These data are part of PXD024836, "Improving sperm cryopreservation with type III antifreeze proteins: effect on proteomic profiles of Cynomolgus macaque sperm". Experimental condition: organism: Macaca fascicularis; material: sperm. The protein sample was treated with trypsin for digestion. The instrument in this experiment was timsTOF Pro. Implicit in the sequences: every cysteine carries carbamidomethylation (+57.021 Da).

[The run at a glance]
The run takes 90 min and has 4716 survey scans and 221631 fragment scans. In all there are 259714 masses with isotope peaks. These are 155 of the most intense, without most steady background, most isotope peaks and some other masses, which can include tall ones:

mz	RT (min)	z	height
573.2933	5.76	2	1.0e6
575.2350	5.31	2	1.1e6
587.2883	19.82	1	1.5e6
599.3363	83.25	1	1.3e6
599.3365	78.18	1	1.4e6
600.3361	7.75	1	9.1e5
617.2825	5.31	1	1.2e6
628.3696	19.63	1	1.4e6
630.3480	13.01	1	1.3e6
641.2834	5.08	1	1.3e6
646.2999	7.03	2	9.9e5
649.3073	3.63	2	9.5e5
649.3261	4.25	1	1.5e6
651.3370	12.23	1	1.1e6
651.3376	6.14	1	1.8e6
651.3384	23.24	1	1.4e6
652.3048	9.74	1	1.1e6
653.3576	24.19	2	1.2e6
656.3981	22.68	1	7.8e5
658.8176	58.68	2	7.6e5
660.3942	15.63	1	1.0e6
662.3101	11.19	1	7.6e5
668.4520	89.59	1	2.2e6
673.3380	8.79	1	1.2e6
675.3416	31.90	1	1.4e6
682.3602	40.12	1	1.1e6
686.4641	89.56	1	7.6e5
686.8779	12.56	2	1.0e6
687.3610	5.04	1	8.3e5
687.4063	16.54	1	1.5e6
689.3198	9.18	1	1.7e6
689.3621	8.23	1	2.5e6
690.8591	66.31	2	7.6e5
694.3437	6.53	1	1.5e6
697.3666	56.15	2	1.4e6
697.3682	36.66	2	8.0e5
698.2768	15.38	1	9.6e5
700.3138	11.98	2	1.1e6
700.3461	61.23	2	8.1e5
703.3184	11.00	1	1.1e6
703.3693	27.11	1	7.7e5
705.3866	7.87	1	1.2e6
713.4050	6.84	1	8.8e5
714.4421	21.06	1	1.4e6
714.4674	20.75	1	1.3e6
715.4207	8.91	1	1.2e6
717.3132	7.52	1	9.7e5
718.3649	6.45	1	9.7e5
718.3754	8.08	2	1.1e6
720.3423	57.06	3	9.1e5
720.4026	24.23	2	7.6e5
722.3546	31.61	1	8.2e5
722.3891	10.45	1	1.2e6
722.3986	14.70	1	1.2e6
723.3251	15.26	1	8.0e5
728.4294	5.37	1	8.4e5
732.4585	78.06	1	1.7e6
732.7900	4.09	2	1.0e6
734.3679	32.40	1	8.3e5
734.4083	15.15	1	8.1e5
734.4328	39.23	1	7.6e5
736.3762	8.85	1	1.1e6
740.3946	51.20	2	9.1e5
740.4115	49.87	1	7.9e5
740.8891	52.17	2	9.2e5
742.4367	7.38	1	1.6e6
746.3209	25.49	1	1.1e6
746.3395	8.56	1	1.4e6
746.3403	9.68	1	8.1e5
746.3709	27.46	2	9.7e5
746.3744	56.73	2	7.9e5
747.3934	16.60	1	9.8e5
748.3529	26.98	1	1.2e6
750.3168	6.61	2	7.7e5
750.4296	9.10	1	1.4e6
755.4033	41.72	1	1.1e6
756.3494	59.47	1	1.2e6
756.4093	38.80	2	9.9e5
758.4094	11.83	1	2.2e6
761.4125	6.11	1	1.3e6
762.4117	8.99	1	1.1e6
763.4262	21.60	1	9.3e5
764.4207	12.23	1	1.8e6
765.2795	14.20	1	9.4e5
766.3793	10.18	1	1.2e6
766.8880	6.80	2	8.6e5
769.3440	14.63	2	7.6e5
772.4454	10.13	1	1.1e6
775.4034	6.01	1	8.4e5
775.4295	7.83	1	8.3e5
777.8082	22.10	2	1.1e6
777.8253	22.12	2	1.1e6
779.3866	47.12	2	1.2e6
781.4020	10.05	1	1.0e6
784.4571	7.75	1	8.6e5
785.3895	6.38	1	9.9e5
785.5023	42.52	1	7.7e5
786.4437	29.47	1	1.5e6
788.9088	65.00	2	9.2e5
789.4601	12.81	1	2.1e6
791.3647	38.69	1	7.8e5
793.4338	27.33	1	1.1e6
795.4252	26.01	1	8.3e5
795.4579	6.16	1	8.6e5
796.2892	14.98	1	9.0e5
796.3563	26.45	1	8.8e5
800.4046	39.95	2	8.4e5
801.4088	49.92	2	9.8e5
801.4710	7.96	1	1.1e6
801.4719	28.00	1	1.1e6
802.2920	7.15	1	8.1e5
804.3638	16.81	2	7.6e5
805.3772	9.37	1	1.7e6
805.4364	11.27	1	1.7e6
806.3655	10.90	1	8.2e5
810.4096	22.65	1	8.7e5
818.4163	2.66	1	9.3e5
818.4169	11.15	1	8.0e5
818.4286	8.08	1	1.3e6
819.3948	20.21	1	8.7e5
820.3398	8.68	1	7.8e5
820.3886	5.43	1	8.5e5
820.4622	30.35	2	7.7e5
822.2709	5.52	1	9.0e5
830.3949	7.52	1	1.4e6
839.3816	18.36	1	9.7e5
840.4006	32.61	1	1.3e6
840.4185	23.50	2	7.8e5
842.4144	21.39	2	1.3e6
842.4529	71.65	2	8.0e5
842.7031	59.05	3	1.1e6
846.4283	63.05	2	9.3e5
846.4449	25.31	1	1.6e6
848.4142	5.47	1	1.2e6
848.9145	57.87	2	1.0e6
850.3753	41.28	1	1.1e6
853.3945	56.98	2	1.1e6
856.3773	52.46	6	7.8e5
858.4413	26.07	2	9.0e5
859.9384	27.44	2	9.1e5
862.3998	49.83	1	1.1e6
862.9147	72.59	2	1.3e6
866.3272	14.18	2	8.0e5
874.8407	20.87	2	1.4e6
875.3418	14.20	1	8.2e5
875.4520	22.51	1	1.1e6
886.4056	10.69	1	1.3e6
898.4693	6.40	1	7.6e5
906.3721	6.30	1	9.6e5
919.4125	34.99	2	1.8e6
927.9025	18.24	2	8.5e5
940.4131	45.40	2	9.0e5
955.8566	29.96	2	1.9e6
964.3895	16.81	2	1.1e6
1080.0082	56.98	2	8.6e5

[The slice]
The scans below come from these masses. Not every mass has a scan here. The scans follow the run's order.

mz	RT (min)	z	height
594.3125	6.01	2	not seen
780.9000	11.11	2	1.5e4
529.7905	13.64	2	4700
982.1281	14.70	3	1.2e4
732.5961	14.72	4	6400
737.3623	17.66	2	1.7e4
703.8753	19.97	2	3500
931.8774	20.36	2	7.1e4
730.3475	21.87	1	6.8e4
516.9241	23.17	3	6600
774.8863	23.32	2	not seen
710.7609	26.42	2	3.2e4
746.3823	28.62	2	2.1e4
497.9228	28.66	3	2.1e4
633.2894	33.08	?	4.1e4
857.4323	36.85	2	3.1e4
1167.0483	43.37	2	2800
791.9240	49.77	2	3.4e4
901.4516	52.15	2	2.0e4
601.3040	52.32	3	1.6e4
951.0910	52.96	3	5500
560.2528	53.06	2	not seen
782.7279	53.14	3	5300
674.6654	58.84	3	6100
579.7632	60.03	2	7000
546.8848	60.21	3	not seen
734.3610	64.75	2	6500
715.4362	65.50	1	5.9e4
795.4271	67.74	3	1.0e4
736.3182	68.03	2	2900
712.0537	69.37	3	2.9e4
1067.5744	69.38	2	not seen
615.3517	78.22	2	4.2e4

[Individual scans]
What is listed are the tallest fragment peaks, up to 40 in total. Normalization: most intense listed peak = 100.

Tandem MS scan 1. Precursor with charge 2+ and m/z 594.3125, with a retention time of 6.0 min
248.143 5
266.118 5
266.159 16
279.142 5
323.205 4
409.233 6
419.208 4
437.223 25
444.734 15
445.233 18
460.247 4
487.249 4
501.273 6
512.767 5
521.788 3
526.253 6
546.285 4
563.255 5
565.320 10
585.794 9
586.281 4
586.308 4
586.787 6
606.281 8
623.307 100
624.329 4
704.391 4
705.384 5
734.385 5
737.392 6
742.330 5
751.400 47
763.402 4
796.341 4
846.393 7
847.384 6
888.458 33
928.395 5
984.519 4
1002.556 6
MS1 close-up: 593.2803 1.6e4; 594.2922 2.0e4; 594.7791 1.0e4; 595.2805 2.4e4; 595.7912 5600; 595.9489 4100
Interpreted peaks: {"y4": 526.253, "y5": 623.307, "y6": 751.400, "y7": 888.458, "y7++": 444.734, "y8++": 501.273, "b3": 437.223, "b4": 565.320, "y5-NH3": 606.281, "y8-NH3": 984.519, "a3": 409.233, "precursor-NH3++": 585.794, "int(HK)": 266.159}
Best hit: WLHKPSYTR
P(correct): 99%
Runners-up: n/a

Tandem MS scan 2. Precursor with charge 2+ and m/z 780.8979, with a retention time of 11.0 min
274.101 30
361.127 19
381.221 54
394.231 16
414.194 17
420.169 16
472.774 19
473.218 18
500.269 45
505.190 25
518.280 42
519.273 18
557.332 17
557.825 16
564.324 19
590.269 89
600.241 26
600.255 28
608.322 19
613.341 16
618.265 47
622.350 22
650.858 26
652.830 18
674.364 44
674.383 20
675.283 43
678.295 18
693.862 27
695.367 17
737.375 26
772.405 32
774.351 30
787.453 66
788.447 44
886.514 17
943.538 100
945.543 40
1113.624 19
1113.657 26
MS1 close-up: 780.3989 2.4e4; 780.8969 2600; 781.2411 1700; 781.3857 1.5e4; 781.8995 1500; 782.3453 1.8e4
Interpreted peaks: {"y3": 381.221, "y4": 518.280, "y6": 674.383, "y7": 787.453, "y8": 886.514, "y9": 943.538, "y11": 1113.657, "y11++": 557.332, "y14++": 693.862, "y15++": 737.375, "b6": 505.190, "b7": 618.265, "b8": 675.283, "b9": 774.351, "y4-H2O": 500.269, "y12-NH3++": 613.341, "b7-H2O": 600.255, "a7": 590.269, "precursor-NH3++": 772.405, "int(SGE)": 274.101}
Best hit: SSSGEGIGVIGVHPHK
P(correct): 99%
Runners-up: n/a

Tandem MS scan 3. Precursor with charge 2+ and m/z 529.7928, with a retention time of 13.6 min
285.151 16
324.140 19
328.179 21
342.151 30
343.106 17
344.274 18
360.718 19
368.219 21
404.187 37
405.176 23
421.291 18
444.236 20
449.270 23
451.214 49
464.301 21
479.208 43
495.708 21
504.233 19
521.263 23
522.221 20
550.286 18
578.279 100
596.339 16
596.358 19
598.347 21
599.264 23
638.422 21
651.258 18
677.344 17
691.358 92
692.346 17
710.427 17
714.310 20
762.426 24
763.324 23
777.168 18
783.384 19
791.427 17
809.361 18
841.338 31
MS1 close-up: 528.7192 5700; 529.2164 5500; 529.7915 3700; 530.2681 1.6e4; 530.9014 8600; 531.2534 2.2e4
Interpreted peaks: {"b3": 342.151, "b4": 479.208, "b5": 578.279, "b6": 691.358, "b3-H2O": 324.140, "a5": 550.286, "int(HFHV)": 521.263}
Best hit: GHFHVIVIH
P(correct): 75%
Runners-up: n/a

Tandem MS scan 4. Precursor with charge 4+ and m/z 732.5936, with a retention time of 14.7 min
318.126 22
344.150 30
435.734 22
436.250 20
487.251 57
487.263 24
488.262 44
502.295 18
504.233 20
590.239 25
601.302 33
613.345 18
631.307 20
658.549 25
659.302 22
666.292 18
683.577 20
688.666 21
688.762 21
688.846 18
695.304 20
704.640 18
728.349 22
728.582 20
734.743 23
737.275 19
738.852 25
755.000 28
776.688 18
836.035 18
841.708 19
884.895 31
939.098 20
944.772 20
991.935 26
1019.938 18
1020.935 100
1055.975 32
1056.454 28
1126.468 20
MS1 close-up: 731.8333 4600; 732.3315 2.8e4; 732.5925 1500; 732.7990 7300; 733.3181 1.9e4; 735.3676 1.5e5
Interpreted peaks: nothing assigned
Best hit: unknown

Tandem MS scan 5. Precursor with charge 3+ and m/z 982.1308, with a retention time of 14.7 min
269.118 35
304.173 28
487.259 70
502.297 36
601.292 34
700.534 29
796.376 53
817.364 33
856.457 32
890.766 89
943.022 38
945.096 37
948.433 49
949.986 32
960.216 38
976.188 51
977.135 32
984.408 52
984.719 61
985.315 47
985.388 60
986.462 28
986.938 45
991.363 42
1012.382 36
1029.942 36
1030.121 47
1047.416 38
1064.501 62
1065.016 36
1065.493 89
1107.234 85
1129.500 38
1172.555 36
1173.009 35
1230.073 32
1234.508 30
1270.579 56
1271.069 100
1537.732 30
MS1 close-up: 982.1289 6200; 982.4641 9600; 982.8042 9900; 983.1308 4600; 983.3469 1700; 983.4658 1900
Interpreted peaks: {"y4": 487.259, "y5": 601.292, "y7": 817.364, "y9": 1047.416, "y24++": 1270.579, "b4": 502.297, "b16++": 856.457, "b20++": 1064.501, "b22++": 1172.555, "y17-H2O++": 948.433}
Best hit: IYKPVSQAGSQQSSHLSVDDSENPSQR
P(correct): 90%
Runners-up: n/a

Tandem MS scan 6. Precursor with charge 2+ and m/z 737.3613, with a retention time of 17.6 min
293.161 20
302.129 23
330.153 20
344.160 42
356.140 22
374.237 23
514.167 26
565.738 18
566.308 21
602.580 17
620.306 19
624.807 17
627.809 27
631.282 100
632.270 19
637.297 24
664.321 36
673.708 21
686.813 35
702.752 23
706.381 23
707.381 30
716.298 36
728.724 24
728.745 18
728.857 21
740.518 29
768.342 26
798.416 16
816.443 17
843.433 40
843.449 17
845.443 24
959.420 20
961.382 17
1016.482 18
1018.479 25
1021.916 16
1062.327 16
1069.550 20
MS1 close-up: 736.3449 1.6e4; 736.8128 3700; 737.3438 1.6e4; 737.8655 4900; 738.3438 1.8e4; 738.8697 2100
Interpreted peaks: {"y5": 631.282, "y6": 768.342, "y8": 1018.479, "b6": 706.381, "b7": 843.449, "b9": 1069.550, "b11++": 664.321, "precursor-NH3++": 728.857, "int(PEE)": 356.140}
Best hit: LDNIHLHPEEEK
P(correct): 60%
Runners-up: n/a

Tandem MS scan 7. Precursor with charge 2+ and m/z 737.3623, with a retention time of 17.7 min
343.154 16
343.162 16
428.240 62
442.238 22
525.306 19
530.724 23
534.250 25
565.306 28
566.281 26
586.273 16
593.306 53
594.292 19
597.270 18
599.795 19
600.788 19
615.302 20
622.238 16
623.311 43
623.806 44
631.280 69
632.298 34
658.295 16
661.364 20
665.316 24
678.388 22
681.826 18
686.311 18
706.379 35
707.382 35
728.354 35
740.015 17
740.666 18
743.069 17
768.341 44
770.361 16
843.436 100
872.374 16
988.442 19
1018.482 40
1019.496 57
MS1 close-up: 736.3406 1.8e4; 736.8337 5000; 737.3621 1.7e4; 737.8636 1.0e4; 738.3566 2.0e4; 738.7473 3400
Interpreted peaks: {"y4": 534.250, "y5": 631.280, "y6": 768.341, "y8": 1018.482, "y9++": 566.281, "y10++": 623.311, "b3": 343.162, "b5": 593.306, "b6": 706.379, "b7": 843.436, "b10++": 599.795, "a5": 565.306, "a6": 678.388, "precursor-H2O++": 728.354}
Best hit: LDNIHLHPEEEK
P(correct): 99%
Runners-up: n/a

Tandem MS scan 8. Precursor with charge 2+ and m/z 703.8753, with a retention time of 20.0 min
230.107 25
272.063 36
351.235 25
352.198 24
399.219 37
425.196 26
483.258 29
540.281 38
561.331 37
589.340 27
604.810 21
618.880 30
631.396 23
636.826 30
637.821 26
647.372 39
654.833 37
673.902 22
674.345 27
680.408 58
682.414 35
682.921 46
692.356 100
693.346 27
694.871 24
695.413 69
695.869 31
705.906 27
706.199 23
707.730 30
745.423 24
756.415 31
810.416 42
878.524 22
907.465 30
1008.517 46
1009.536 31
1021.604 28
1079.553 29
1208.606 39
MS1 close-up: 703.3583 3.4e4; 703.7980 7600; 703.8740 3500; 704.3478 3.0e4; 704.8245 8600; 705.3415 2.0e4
Interpreted peaks: {"y3": 425.196, "y6": 692.356, "y8": 907.465, "y9": 1008.517, "y10": 1079.553, "y10++": 540.281, "y11": 1208.606, "y11++": 604.810, "b4": 399.219, "y6-H2O": 674.345, "b10-NH3++": 483.258, "precursor-H2O++": 694.871}
Best hit: VVEATSKPGLYDK
P(correct): 80%
Runners-up: n/a

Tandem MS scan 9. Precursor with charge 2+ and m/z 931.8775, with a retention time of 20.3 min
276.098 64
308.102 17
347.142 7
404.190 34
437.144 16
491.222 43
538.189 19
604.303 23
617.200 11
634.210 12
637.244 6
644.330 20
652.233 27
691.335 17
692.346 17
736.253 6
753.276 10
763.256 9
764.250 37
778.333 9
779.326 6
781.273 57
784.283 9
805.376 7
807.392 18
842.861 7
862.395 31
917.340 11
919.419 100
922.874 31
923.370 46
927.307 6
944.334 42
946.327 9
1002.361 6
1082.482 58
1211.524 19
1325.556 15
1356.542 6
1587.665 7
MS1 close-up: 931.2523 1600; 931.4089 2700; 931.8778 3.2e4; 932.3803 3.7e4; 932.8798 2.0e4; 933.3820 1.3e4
Interpreted peaks: {"y2": 276.098, "y3": 404.190, "y4": 491.222, "y5": 604.303, "y6": 691.335, "y7": 805.376, "y8": 862.395, "y9": 919.419, "y10": 1082.482, "y11": 1211.524, "y12": 1325.556, "y14++": 778.333, "b2": 308.102, "b3": 437.144, "b4": 538.189, "b5": 652.233, "b6": 781.273, "b7": 944.334, "b14": 1587.665, "b15++": 842.861, "b6-H2O": 763.256, "b6-NH3": 764.250, "b7-NH3": 927.307, "a6": 753.276, "precursor-H2O++": 922.874, "precursor-NH3++": 923.370}
Best hit: FCETNEYGGNSLSKPC
P(correct): 99%
Runners-up: n/a

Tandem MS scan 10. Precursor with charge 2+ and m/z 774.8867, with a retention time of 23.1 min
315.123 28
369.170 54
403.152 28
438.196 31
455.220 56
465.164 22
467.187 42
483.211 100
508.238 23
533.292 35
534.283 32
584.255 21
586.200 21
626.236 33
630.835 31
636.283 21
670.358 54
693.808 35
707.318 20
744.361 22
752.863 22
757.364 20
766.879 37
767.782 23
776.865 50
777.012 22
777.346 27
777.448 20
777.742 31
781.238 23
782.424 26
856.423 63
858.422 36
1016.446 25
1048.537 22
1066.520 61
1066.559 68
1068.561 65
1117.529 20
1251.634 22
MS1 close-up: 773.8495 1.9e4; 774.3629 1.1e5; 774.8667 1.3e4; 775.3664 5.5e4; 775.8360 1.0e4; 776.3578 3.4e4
Interpreted peaks: {"y5": 533.292, "y6": 670.358, "y8": 856.423, "y10": 1066.559, "y12": 1251.634, "b4": 369.170, "b5": 483.211, "y10-H2O": 1048.537, "a5": 455.220}
Best hit: PAEANPLADHVSATR
P(correct): 75%
Runners-up: n/a

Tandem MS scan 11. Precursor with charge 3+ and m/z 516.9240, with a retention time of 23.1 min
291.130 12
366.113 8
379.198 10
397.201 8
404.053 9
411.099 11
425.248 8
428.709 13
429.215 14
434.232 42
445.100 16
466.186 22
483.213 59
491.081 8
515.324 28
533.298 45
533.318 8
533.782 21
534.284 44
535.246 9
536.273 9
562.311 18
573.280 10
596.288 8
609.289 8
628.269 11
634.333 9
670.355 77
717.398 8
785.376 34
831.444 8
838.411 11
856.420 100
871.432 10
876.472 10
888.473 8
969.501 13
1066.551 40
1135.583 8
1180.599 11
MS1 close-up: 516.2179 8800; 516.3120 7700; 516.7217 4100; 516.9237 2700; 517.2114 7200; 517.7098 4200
Interpreted peaks: {"y4": 434.232, "y5": 533.298, "y6": 670.355, "y7": 785.376, "y8": 856.420, "y8++": 428.709, "y9": 969.501, "y10": 1066.551, "y10++": 533.782, "y11": 1180.599, "b5": 483.213, "y8-H2O": 838.411, "b5-NH3": 466.186, "int(PLAD)": 397.201, "y8++ iso1": 429.215}
Best hit: PAEANPLADHVSATR
P(correct): 99%
Runners-up: n/a

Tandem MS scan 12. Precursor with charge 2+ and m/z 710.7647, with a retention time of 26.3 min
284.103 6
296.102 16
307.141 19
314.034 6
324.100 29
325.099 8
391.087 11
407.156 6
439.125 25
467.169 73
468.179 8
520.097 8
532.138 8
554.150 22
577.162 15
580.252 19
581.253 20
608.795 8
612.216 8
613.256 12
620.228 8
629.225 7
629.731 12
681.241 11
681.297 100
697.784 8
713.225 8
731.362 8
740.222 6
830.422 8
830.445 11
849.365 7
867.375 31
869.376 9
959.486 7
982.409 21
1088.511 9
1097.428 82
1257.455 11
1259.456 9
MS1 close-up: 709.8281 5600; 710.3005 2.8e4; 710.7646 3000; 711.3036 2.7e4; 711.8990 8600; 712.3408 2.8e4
Interpreted peaks: {"y2": 307.141, "y3": 467.169, "y4": 580.252, "y5": 681.297, "y6": 867.375, "y7": 982.409, "y8": 1097.428, "y9": 1257.455, "y9++": 629.225, "b2": 324.100, "b3": 439.125, "b4": 554.150, "b5": 740.222, "y6-H2O": 849.365, "y9-H2O++": 620.228, "a2": 296.102, "int(CDD)": 391.087, "int(CDDW)": 577.162}
Best hit: YCDDWTICCK
P(correct): 99%
Runners-up: n/a

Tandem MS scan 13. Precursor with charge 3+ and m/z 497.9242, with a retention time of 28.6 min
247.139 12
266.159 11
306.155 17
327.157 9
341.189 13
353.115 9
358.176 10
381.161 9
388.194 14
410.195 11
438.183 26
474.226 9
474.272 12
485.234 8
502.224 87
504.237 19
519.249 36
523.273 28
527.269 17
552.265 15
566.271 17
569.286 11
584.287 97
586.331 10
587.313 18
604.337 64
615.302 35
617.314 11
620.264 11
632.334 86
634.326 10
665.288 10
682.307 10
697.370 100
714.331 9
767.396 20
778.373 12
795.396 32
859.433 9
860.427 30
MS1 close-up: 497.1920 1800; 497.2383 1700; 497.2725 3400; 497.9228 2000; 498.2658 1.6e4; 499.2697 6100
Interpreted peaks: {"y3": 341.189, "y4": 527.269, "y5": 584.287, "y6": 697.370, "y7": 860.427, "b4": 519.249, "b5": 632.334, "b6": 795.396, "y2-H2O": 266.159, "b4-NH3": 502.224, "b5-NH3": 615.302, "b6-NH3": 778.373, "a5": 604.337, "a6": 767.396, "int(WGH)": 381.161, "int(GWGH)": 438.183, "int(FENI)": 504.237}
Best hit: KFENIYIGWGHK
P(correct): 99%
Runners-up: n/a

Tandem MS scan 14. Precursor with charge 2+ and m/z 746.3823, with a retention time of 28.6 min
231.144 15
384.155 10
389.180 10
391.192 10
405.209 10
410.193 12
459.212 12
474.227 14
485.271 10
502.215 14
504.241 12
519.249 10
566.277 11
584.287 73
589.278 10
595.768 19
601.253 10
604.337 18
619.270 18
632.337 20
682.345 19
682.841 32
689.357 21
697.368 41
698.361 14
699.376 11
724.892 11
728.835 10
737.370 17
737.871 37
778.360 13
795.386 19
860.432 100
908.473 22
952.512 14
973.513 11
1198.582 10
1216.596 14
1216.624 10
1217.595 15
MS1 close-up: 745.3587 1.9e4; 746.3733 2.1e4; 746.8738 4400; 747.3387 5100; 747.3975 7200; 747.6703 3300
Same neutral mass as scan 13, at another charge and at about the same time. The peaks in common include that scan's b4, b5, b6, y5, y6 and y7.
Interpreted peaks: {"y5": 584.287, "y6": 697.368, "y7": 860.432, "y8": 973.513, "y10": 1216.596, "y11++": 682.345, "b3": 405.209, "b4": 519.249, "b5": 632.337, "b6": 795.386, "b7": 908.473, "y10-H2O": 1198.582, "b6-NH3": 778.360, "a5": 604.337, "precursor-H2O++": 737.370, "precursor-NH3++": 737.871, "int(NIY)": 391.192, "int(FENI)": 504.241, "y11++ iso1": 682.841, "y10 iso1": 1217.595}
Best hit: KFENIYIGWGHK
P(correct): 99%
Runners-up: n/a

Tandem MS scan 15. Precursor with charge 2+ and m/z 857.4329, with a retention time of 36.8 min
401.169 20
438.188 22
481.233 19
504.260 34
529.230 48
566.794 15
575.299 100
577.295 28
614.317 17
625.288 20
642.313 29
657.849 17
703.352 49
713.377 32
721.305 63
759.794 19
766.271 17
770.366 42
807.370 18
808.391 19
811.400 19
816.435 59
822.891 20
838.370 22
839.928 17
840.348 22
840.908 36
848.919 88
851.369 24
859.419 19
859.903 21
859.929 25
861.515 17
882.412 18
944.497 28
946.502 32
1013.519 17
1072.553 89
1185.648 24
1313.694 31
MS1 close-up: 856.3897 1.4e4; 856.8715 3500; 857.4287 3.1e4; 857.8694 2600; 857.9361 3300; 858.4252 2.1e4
Interpreted peaks: {"y4": 504.260, "y5": 575.299, "y6": 703.352, "y7": 816.435, "y8": 944.497, "y9": 1072.553, "y10": 1185.648, "y11": 1313.694, "b4": 401.169, "b5": 529.230, "b6": 642.313, "b7": 770.366, "b6-NH3": 625.288, "a6": 614.317, "precursor-NH3++": 848.919}
Best hit: SQGQQLQQLQAELDK
P(correct): 99%
Runners-up: n/a

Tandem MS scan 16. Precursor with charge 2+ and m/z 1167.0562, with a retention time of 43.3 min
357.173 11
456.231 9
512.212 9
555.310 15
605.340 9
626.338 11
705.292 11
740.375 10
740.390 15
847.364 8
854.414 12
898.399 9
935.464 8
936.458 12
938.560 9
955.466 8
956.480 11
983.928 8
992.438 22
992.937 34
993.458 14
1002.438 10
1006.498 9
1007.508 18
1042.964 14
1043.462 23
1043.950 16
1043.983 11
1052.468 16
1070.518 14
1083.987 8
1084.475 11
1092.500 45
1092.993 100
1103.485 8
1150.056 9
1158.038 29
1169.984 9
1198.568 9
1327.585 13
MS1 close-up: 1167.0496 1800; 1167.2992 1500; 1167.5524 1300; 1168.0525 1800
Interpreted peaks: {"y6": 605.340, "y10": 935.464, "y11": 1006.498, "b5": 555.310, "b6": 626.338, "b7": 740.390, "b8": 854.414, "b9": 955.466, "b11": 1198.568, "b12": 1327.585, "precursor-H2O++": 1158.038}
Best hit: LVQDVANNTNEEAGDGTTTATVL
P(correct): 90%
Runners-up: n/a

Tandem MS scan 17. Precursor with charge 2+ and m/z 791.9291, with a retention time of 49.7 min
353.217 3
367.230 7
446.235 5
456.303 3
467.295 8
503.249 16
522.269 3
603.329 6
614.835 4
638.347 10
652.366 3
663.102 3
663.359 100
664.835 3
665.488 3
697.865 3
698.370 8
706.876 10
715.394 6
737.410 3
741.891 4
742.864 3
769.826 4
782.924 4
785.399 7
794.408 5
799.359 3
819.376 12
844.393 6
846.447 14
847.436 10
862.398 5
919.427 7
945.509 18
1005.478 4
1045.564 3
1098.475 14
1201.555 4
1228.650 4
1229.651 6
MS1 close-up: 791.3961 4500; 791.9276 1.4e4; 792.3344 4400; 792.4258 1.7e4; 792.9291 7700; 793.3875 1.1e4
Interpreted peaks: {"y4": 446.235, "y5": 503.249, "y7": 715.394, "y8": 846.447, "y9": 945.509, "y12": 1228.650, "y12++": 614.835, "y13++": 663.359, "y14++": 706.876, "b7": 638.347, "b8": 737.410, "y7-NH3": 698.370, "y14-H2O++": 697.865, "precursor-H2O++": 782.924, "y12 iso1": 1229.651}
Best hit: IGSPPSVVMLVGSSPR
P(correct): 90%
Runners-up: n/a

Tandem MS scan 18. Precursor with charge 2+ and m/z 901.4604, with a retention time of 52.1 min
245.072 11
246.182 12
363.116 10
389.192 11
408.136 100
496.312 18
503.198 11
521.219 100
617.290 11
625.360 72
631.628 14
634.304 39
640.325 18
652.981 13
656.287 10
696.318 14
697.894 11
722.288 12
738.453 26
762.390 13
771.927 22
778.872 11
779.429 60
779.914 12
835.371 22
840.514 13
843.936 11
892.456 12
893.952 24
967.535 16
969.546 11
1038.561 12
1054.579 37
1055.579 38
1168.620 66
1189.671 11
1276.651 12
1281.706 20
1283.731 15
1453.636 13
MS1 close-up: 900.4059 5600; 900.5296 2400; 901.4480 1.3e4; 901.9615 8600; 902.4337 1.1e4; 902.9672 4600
Interpreted peaks: {"y2": 246.182, "y4": 496.312, "y5": 625.360, "y6": 738.453, "y8": 967.535, "y9": 1054.579, "y10": 1168.620, "y11": 1281.706, "y12++": 697.894, "y13++": 779.429, "y14++": 843.936, "b2": 245.072, "b3": 408.136, "b4": 521.219, "b5": 634.304, "b7": 835.371, "b13++": 778.872, "precursor-H2O++": 892.456, "y9 iso1": 1055.579}
Best hit: DEYLINSQTIEHIVK
P(correct): 99%
Runners-up: n/a

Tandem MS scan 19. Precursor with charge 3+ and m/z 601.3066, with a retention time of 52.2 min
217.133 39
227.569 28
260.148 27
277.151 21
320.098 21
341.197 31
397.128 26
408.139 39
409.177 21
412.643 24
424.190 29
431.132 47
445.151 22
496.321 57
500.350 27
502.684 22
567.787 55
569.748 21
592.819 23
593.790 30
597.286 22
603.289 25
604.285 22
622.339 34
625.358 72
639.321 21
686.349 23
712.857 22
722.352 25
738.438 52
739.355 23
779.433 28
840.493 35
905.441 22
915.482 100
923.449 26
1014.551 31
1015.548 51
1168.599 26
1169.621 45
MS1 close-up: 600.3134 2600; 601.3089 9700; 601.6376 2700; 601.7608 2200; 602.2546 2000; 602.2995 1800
Same neutral mass as scan 18, at another charge and at about the same time. Recurring here: scan 18's b3, y4, y5, y6 and y13++.
Interpreted peaks: {"y4": 496.321, "y5": 625.358, "y6": 738.438, "y13++": 779.433, "b3": 408.139, "b12++": 722.352}
Best hit: DEYLINSQTIEHIVK
P(correct): 90%
Runners-up: n/a

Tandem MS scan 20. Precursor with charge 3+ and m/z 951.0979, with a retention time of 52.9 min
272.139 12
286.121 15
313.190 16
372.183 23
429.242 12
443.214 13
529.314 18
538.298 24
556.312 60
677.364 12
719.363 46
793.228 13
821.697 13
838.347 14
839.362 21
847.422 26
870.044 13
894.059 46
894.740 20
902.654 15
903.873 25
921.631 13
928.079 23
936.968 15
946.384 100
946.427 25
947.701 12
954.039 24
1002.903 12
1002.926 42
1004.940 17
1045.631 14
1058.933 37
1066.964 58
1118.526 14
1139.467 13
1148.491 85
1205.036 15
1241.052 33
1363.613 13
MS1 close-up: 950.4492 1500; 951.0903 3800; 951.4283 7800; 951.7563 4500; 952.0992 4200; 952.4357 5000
Interpreted peaks: {"y15++": 838.347, "y17++": 946.384, "y18++": 1002.926, "y19++": 1066.964, "y20++": 1148.491, "y21++": 1205.036, "b4": 372.183, "b5": 443.214, "b6": 556.312, "b7": 719.363, "b8": 847.422, "y20-H2O++": 1139.467, "b6-H2O": 538.298}
Best hit: ATAQALYQLSEDADNCITMHEN(+0.98)GAVK
P(correct): 70%
Runners-up: ATAQALYQLSEDADN(+0.98)CITMHENGAVK (confidence 15%)
Too few site-determining ions to place the modification firmly.

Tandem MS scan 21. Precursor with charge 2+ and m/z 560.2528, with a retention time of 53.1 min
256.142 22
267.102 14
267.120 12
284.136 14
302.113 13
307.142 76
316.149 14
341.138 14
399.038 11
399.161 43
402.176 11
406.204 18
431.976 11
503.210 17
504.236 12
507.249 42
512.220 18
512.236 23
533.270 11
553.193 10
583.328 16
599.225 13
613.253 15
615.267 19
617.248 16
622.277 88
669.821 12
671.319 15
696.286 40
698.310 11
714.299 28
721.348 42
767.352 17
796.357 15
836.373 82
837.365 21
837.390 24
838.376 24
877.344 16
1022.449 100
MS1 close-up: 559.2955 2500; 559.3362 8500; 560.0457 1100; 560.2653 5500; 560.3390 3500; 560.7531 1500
Interpreted peaks: {"y2": 307.142, "y3": 406.204, "y4": 507.249, "y5": 622.277, "y6": 721.348, "y7": 836.373, "y8": 1022.449, "b2": 284.136, "b3": 399.161, "b5": 613.253, "b6": 714.299, "y8-NH3++": 503.210, "b6-H2O": 696.286, "a2": 256.142, "int(VDT)": 316.149}
Best hit: PWDVDTVCK
P(correct): 99%
Runners-up: n/a

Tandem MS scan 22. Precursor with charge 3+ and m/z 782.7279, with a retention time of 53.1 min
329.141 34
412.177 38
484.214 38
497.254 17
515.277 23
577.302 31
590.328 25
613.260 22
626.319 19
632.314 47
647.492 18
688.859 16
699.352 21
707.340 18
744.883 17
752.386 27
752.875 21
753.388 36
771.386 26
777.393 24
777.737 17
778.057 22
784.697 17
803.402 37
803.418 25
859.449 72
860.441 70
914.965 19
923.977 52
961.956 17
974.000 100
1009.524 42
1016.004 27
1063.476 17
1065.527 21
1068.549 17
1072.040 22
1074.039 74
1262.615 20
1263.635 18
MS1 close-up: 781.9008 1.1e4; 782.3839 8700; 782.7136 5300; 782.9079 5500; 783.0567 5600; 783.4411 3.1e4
Interpreted peaks: {"y5": 590.328, "y6": 753.388, "y10": 1262.615, "y12++": 752.386, "y14++": 859.449, "y16++": 974.000, "y17++": 1009.524, "y18++": 1074.039, "b3": 329.141, "y15-NH3++": 914.965, "y18-NH3++": 1065.527}
Best hit: AQEATQLTQLPHFQYQAIMK
P(correct): 90%
Runners-up: n/a

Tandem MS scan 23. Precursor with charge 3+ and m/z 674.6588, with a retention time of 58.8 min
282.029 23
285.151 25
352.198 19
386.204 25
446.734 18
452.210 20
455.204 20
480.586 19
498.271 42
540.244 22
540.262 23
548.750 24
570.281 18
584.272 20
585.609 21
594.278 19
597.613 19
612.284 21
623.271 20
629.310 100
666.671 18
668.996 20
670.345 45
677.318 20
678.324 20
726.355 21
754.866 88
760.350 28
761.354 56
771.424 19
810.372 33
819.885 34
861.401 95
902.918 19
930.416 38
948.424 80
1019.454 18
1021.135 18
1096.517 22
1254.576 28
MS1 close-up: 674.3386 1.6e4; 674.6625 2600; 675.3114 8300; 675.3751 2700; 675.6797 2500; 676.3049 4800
Interpreted peaks: {"y4": 498.271, "y5": 629.310, "y6": 760.350, "y7": 861.401, "y8": 948.424, "y13++": 726.355, "y14++": 754.866, "b4": 386.204, "b7": 670.345, "y5-NH3": 612.284, "y8-H2O": 930.416, "y15-NH3++": 810.372, "y17-NH3++": 902.918, "precursor-NH3+++": 668.996, "int(QGV)": 285.151, "int(MSVH)": 455.204}
Best hit: LSNAQGVVSAFSTMMSVHR
P(correct): 99%
Runners-up: n/a

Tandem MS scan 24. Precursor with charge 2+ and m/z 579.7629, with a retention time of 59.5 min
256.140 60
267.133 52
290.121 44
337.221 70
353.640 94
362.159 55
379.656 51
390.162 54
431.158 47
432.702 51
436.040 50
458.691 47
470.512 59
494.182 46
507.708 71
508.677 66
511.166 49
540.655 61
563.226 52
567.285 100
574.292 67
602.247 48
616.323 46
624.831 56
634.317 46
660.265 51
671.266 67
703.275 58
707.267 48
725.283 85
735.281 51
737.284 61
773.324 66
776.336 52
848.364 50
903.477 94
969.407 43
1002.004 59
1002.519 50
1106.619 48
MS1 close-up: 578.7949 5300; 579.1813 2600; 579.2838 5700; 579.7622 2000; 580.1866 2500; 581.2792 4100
Interpreted peaks: nothing assigned
Best hit: unidentified

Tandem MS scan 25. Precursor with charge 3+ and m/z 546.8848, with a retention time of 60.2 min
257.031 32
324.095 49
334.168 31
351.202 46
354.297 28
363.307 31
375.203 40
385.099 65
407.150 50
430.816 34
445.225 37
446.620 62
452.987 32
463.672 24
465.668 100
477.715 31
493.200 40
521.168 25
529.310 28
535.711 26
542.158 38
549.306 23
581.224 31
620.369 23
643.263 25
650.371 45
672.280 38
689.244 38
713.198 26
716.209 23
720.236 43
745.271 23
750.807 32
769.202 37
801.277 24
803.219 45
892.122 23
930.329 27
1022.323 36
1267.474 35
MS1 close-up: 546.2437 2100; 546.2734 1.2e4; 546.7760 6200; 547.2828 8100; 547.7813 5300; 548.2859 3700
Interpreted peaks: nothing assigned
Best hit: not identified

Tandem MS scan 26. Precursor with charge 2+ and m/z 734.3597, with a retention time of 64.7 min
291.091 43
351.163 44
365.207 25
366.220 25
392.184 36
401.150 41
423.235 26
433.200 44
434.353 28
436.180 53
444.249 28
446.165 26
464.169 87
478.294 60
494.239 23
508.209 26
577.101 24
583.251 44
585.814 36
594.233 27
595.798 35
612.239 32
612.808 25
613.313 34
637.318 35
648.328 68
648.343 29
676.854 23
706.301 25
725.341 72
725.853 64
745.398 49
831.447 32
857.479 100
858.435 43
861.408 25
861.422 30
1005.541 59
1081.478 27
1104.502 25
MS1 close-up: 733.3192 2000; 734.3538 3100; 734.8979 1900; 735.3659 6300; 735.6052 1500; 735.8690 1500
Interpreted peaks: nothing assigned
Best hit: unassigned

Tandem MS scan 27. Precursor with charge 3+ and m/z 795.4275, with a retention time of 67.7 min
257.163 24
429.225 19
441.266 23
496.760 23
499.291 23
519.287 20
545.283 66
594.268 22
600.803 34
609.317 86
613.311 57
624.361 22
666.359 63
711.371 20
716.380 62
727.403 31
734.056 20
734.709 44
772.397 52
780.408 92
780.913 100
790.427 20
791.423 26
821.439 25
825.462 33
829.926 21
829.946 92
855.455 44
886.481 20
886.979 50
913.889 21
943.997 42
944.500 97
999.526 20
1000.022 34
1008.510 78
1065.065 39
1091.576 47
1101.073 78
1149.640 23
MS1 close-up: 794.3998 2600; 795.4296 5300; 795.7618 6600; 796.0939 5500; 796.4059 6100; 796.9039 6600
Interpreted peaks: {"y8": 855.455, "y9++": 496.760, "y10++": 545.283, "y11++": 609.317, "y13++": 716.380, "y14++": 780.408, "y15++": 829.946, "y16++": 886.481, "y17++": 943.997, "y18++": 1008.510, "y19++": 1065.065, "y20+++": 734.056, "b6": 613.311, "b8": 825.462, "y11-NH3++": 600.803, "y15-NH3++": 821.439, "y20-H2O++": 1091.576, "b11-H2O": 1149.640, "y14++ iso1": 780.913}
Best hit: IAALEDLVQTLQPHPAEAALQR
P(correct): 99%
Runners-up: n/a

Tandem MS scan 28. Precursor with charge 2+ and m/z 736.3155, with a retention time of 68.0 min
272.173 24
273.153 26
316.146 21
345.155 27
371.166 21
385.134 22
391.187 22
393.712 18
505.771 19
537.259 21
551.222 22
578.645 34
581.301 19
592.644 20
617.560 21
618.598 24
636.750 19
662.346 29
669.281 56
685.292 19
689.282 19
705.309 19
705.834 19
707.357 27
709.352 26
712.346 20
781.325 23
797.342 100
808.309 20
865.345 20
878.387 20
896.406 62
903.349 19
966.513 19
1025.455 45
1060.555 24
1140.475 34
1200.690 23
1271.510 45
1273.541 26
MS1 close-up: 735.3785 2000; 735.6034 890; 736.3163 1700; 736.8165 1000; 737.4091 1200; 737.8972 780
Interpreted peaks: {"y5": 669.281, "y6": 797.342, "y7": 896.406, "y8": 1025.455, "y9": 1140.475, "y10": 1271.510, "y7-H2O": 878.387}
Best hit: SIMDEVQDFMEK
P(correct): 99%
Runners-up: n/a

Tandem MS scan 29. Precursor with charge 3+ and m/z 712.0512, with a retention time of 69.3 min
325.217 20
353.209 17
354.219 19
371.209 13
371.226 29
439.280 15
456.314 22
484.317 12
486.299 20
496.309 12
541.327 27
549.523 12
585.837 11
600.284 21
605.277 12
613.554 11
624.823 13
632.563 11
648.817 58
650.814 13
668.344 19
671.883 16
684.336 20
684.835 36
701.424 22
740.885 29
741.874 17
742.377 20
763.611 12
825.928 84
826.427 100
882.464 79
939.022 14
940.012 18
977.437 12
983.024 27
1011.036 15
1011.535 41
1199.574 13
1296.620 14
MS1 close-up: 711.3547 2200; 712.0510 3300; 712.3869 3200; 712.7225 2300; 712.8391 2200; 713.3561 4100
Interpreted peaks: {"y4": 486.299, "y10": 1199.574, "y10++": 600.284, "y11": 1296.620, "y11++": 648.817, "y12++": 684.336, "y13++": 740.885, "y15++": 825.928, "y16++": 882.464, "y17++": 939.022, "y19++": 1011.036, "b4": 371.226, "b5": 484.317, "b6": 541.327, "b4-H2O": 353.209, "a5": 456.314, "y15++ iso1": 826.427}
Best hit: IGSLLGLLAPHSCDTLPTIR
P(correct): 99%
Runners-up: n/a

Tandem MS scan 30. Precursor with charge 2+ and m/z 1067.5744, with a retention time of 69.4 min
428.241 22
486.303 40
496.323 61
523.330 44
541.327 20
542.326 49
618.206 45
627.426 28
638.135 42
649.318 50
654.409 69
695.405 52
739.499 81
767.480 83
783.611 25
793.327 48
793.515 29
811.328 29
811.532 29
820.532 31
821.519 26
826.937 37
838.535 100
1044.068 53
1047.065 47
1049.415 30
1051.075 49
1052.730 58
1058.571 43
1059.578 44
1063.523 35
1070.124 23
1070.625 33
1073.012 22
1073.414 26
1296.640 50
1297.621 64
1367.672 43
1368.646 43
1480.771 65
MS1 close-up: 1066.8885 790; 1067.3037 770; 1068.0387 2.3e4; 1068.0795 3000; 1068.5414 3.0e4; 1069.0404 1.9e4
Same neutral mass as scan 29, in a different charge state and at about the same time. Recurring here: that scan's b6, y4 and y11.
Interpreted peaks: {"y4": 486.303, "y11": 1296.640, "y12": 1367.672, "y13": 1480.771, "b6": 541.327, "b7": 654.409, "b9": 838.535, "b6-H2O": 523.330, "b9-H2O": 820.532, "precursor-H2O++": 1058.571}
Best hit: IGSLLGLLAPHSCDTLPTIR
P(correct): 90%
Runners-up: n/a

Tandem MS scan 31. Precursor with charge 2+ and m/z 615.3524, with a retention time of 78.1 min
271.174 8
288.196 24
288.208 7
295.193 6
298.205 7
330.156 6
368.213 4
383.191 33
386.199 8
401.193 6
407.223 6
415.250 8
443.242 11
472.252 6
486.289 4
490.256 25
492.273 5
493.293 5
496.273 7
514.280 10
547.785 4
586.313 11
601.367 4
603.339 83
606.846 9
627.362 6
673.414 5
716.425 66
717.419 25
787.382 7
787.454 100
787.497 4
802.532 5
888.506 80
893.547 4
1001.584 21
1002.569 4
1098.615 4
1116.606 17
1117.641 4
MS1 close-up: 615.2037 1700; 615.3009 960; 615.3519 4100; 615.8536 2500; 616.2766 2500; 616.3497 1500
Interpreted peaks: {"y2": 288.196, "y4": 490.256, "y5": 603.339, "y6": 716.425, "y7": 787.454, "y8": 888.506, "y9": 1001.584, "y10": 1116.606, "b4": 443.242, "b5": 514.280, "b6": 627.362, "y2-NH3": 271.174, "y3-NH3": 386.199, "y4-H2O": 472.252, "y5-NH3": 586.313, "y10-H2O": 1098.615, "b5-H2O": 496.273, "a4": 415.250, "a5": 486.289, "precursor-NH3++": 606.846}
Best hit: IDLTAIISDLR
P(correct): 99%
Runners-up: n/a

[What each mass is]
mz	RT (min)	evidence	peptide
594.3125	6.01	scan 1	WLHKPSYTR
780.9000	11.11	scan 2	SSSGEGIGVIGVHPHK
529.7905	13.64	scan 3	GHFHVIVIH (uncertain)
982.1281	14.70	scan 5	IYKPVSQAGSQQSSHLSVDDSENPSQR
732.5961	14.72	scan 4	unknown
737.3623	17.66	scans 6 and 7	LDNIHLHPEEEK
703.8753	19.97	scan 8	VVEATSKPGLYDK (uncertain)
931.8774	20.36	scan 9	FCETNEYGGNSLSKPC
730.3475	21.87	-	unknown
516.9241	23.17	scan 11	PAEANPLADHVSATR
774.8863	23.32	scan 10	PAEANPLADHVSATR (uncertain)
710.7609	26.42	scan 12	YCDDWTICCK
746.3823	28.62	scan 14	KFENIYIGWGHK
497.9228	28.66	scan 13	KFENIYIGWGHK
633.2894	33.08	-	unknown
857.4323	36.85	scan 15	SQGQQLQQLQAELDK
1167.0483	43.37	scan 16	LVQDVANNTNEEAGDGTTTATVL
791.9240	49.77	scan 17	IGSPPSVVMLVGSSPR
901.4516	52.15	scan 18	DEYLINSQTIEHIVK
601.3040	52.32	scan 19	DEYLINSQTIEHIVK
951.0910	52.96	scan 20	ATAQALYQLSEDADNCITMHEN(+0.98)GAVK (site uncertain)
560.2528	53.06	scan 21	PWDVDTVCK
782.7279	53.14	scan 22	AQEATQLTQLPHFQYQAIMK
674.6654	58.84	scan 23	LSNAQGVVSAFSTMMSVHR
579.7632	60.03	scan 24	unknown
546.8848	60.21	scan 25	unknown
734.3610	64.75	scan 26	unknown
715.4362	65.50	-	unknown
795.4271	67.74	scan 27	IAALEDLVQTLQPHPAEAALQR
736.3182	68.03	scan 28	SIMDEVQDFMEK
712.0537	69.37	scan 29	IGSLLGLLAPHSCDTLPTIR
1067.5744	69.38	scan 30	IGSLLGLLAPHSCDTLPTIR
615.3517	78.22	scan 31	IDLTAIISDLR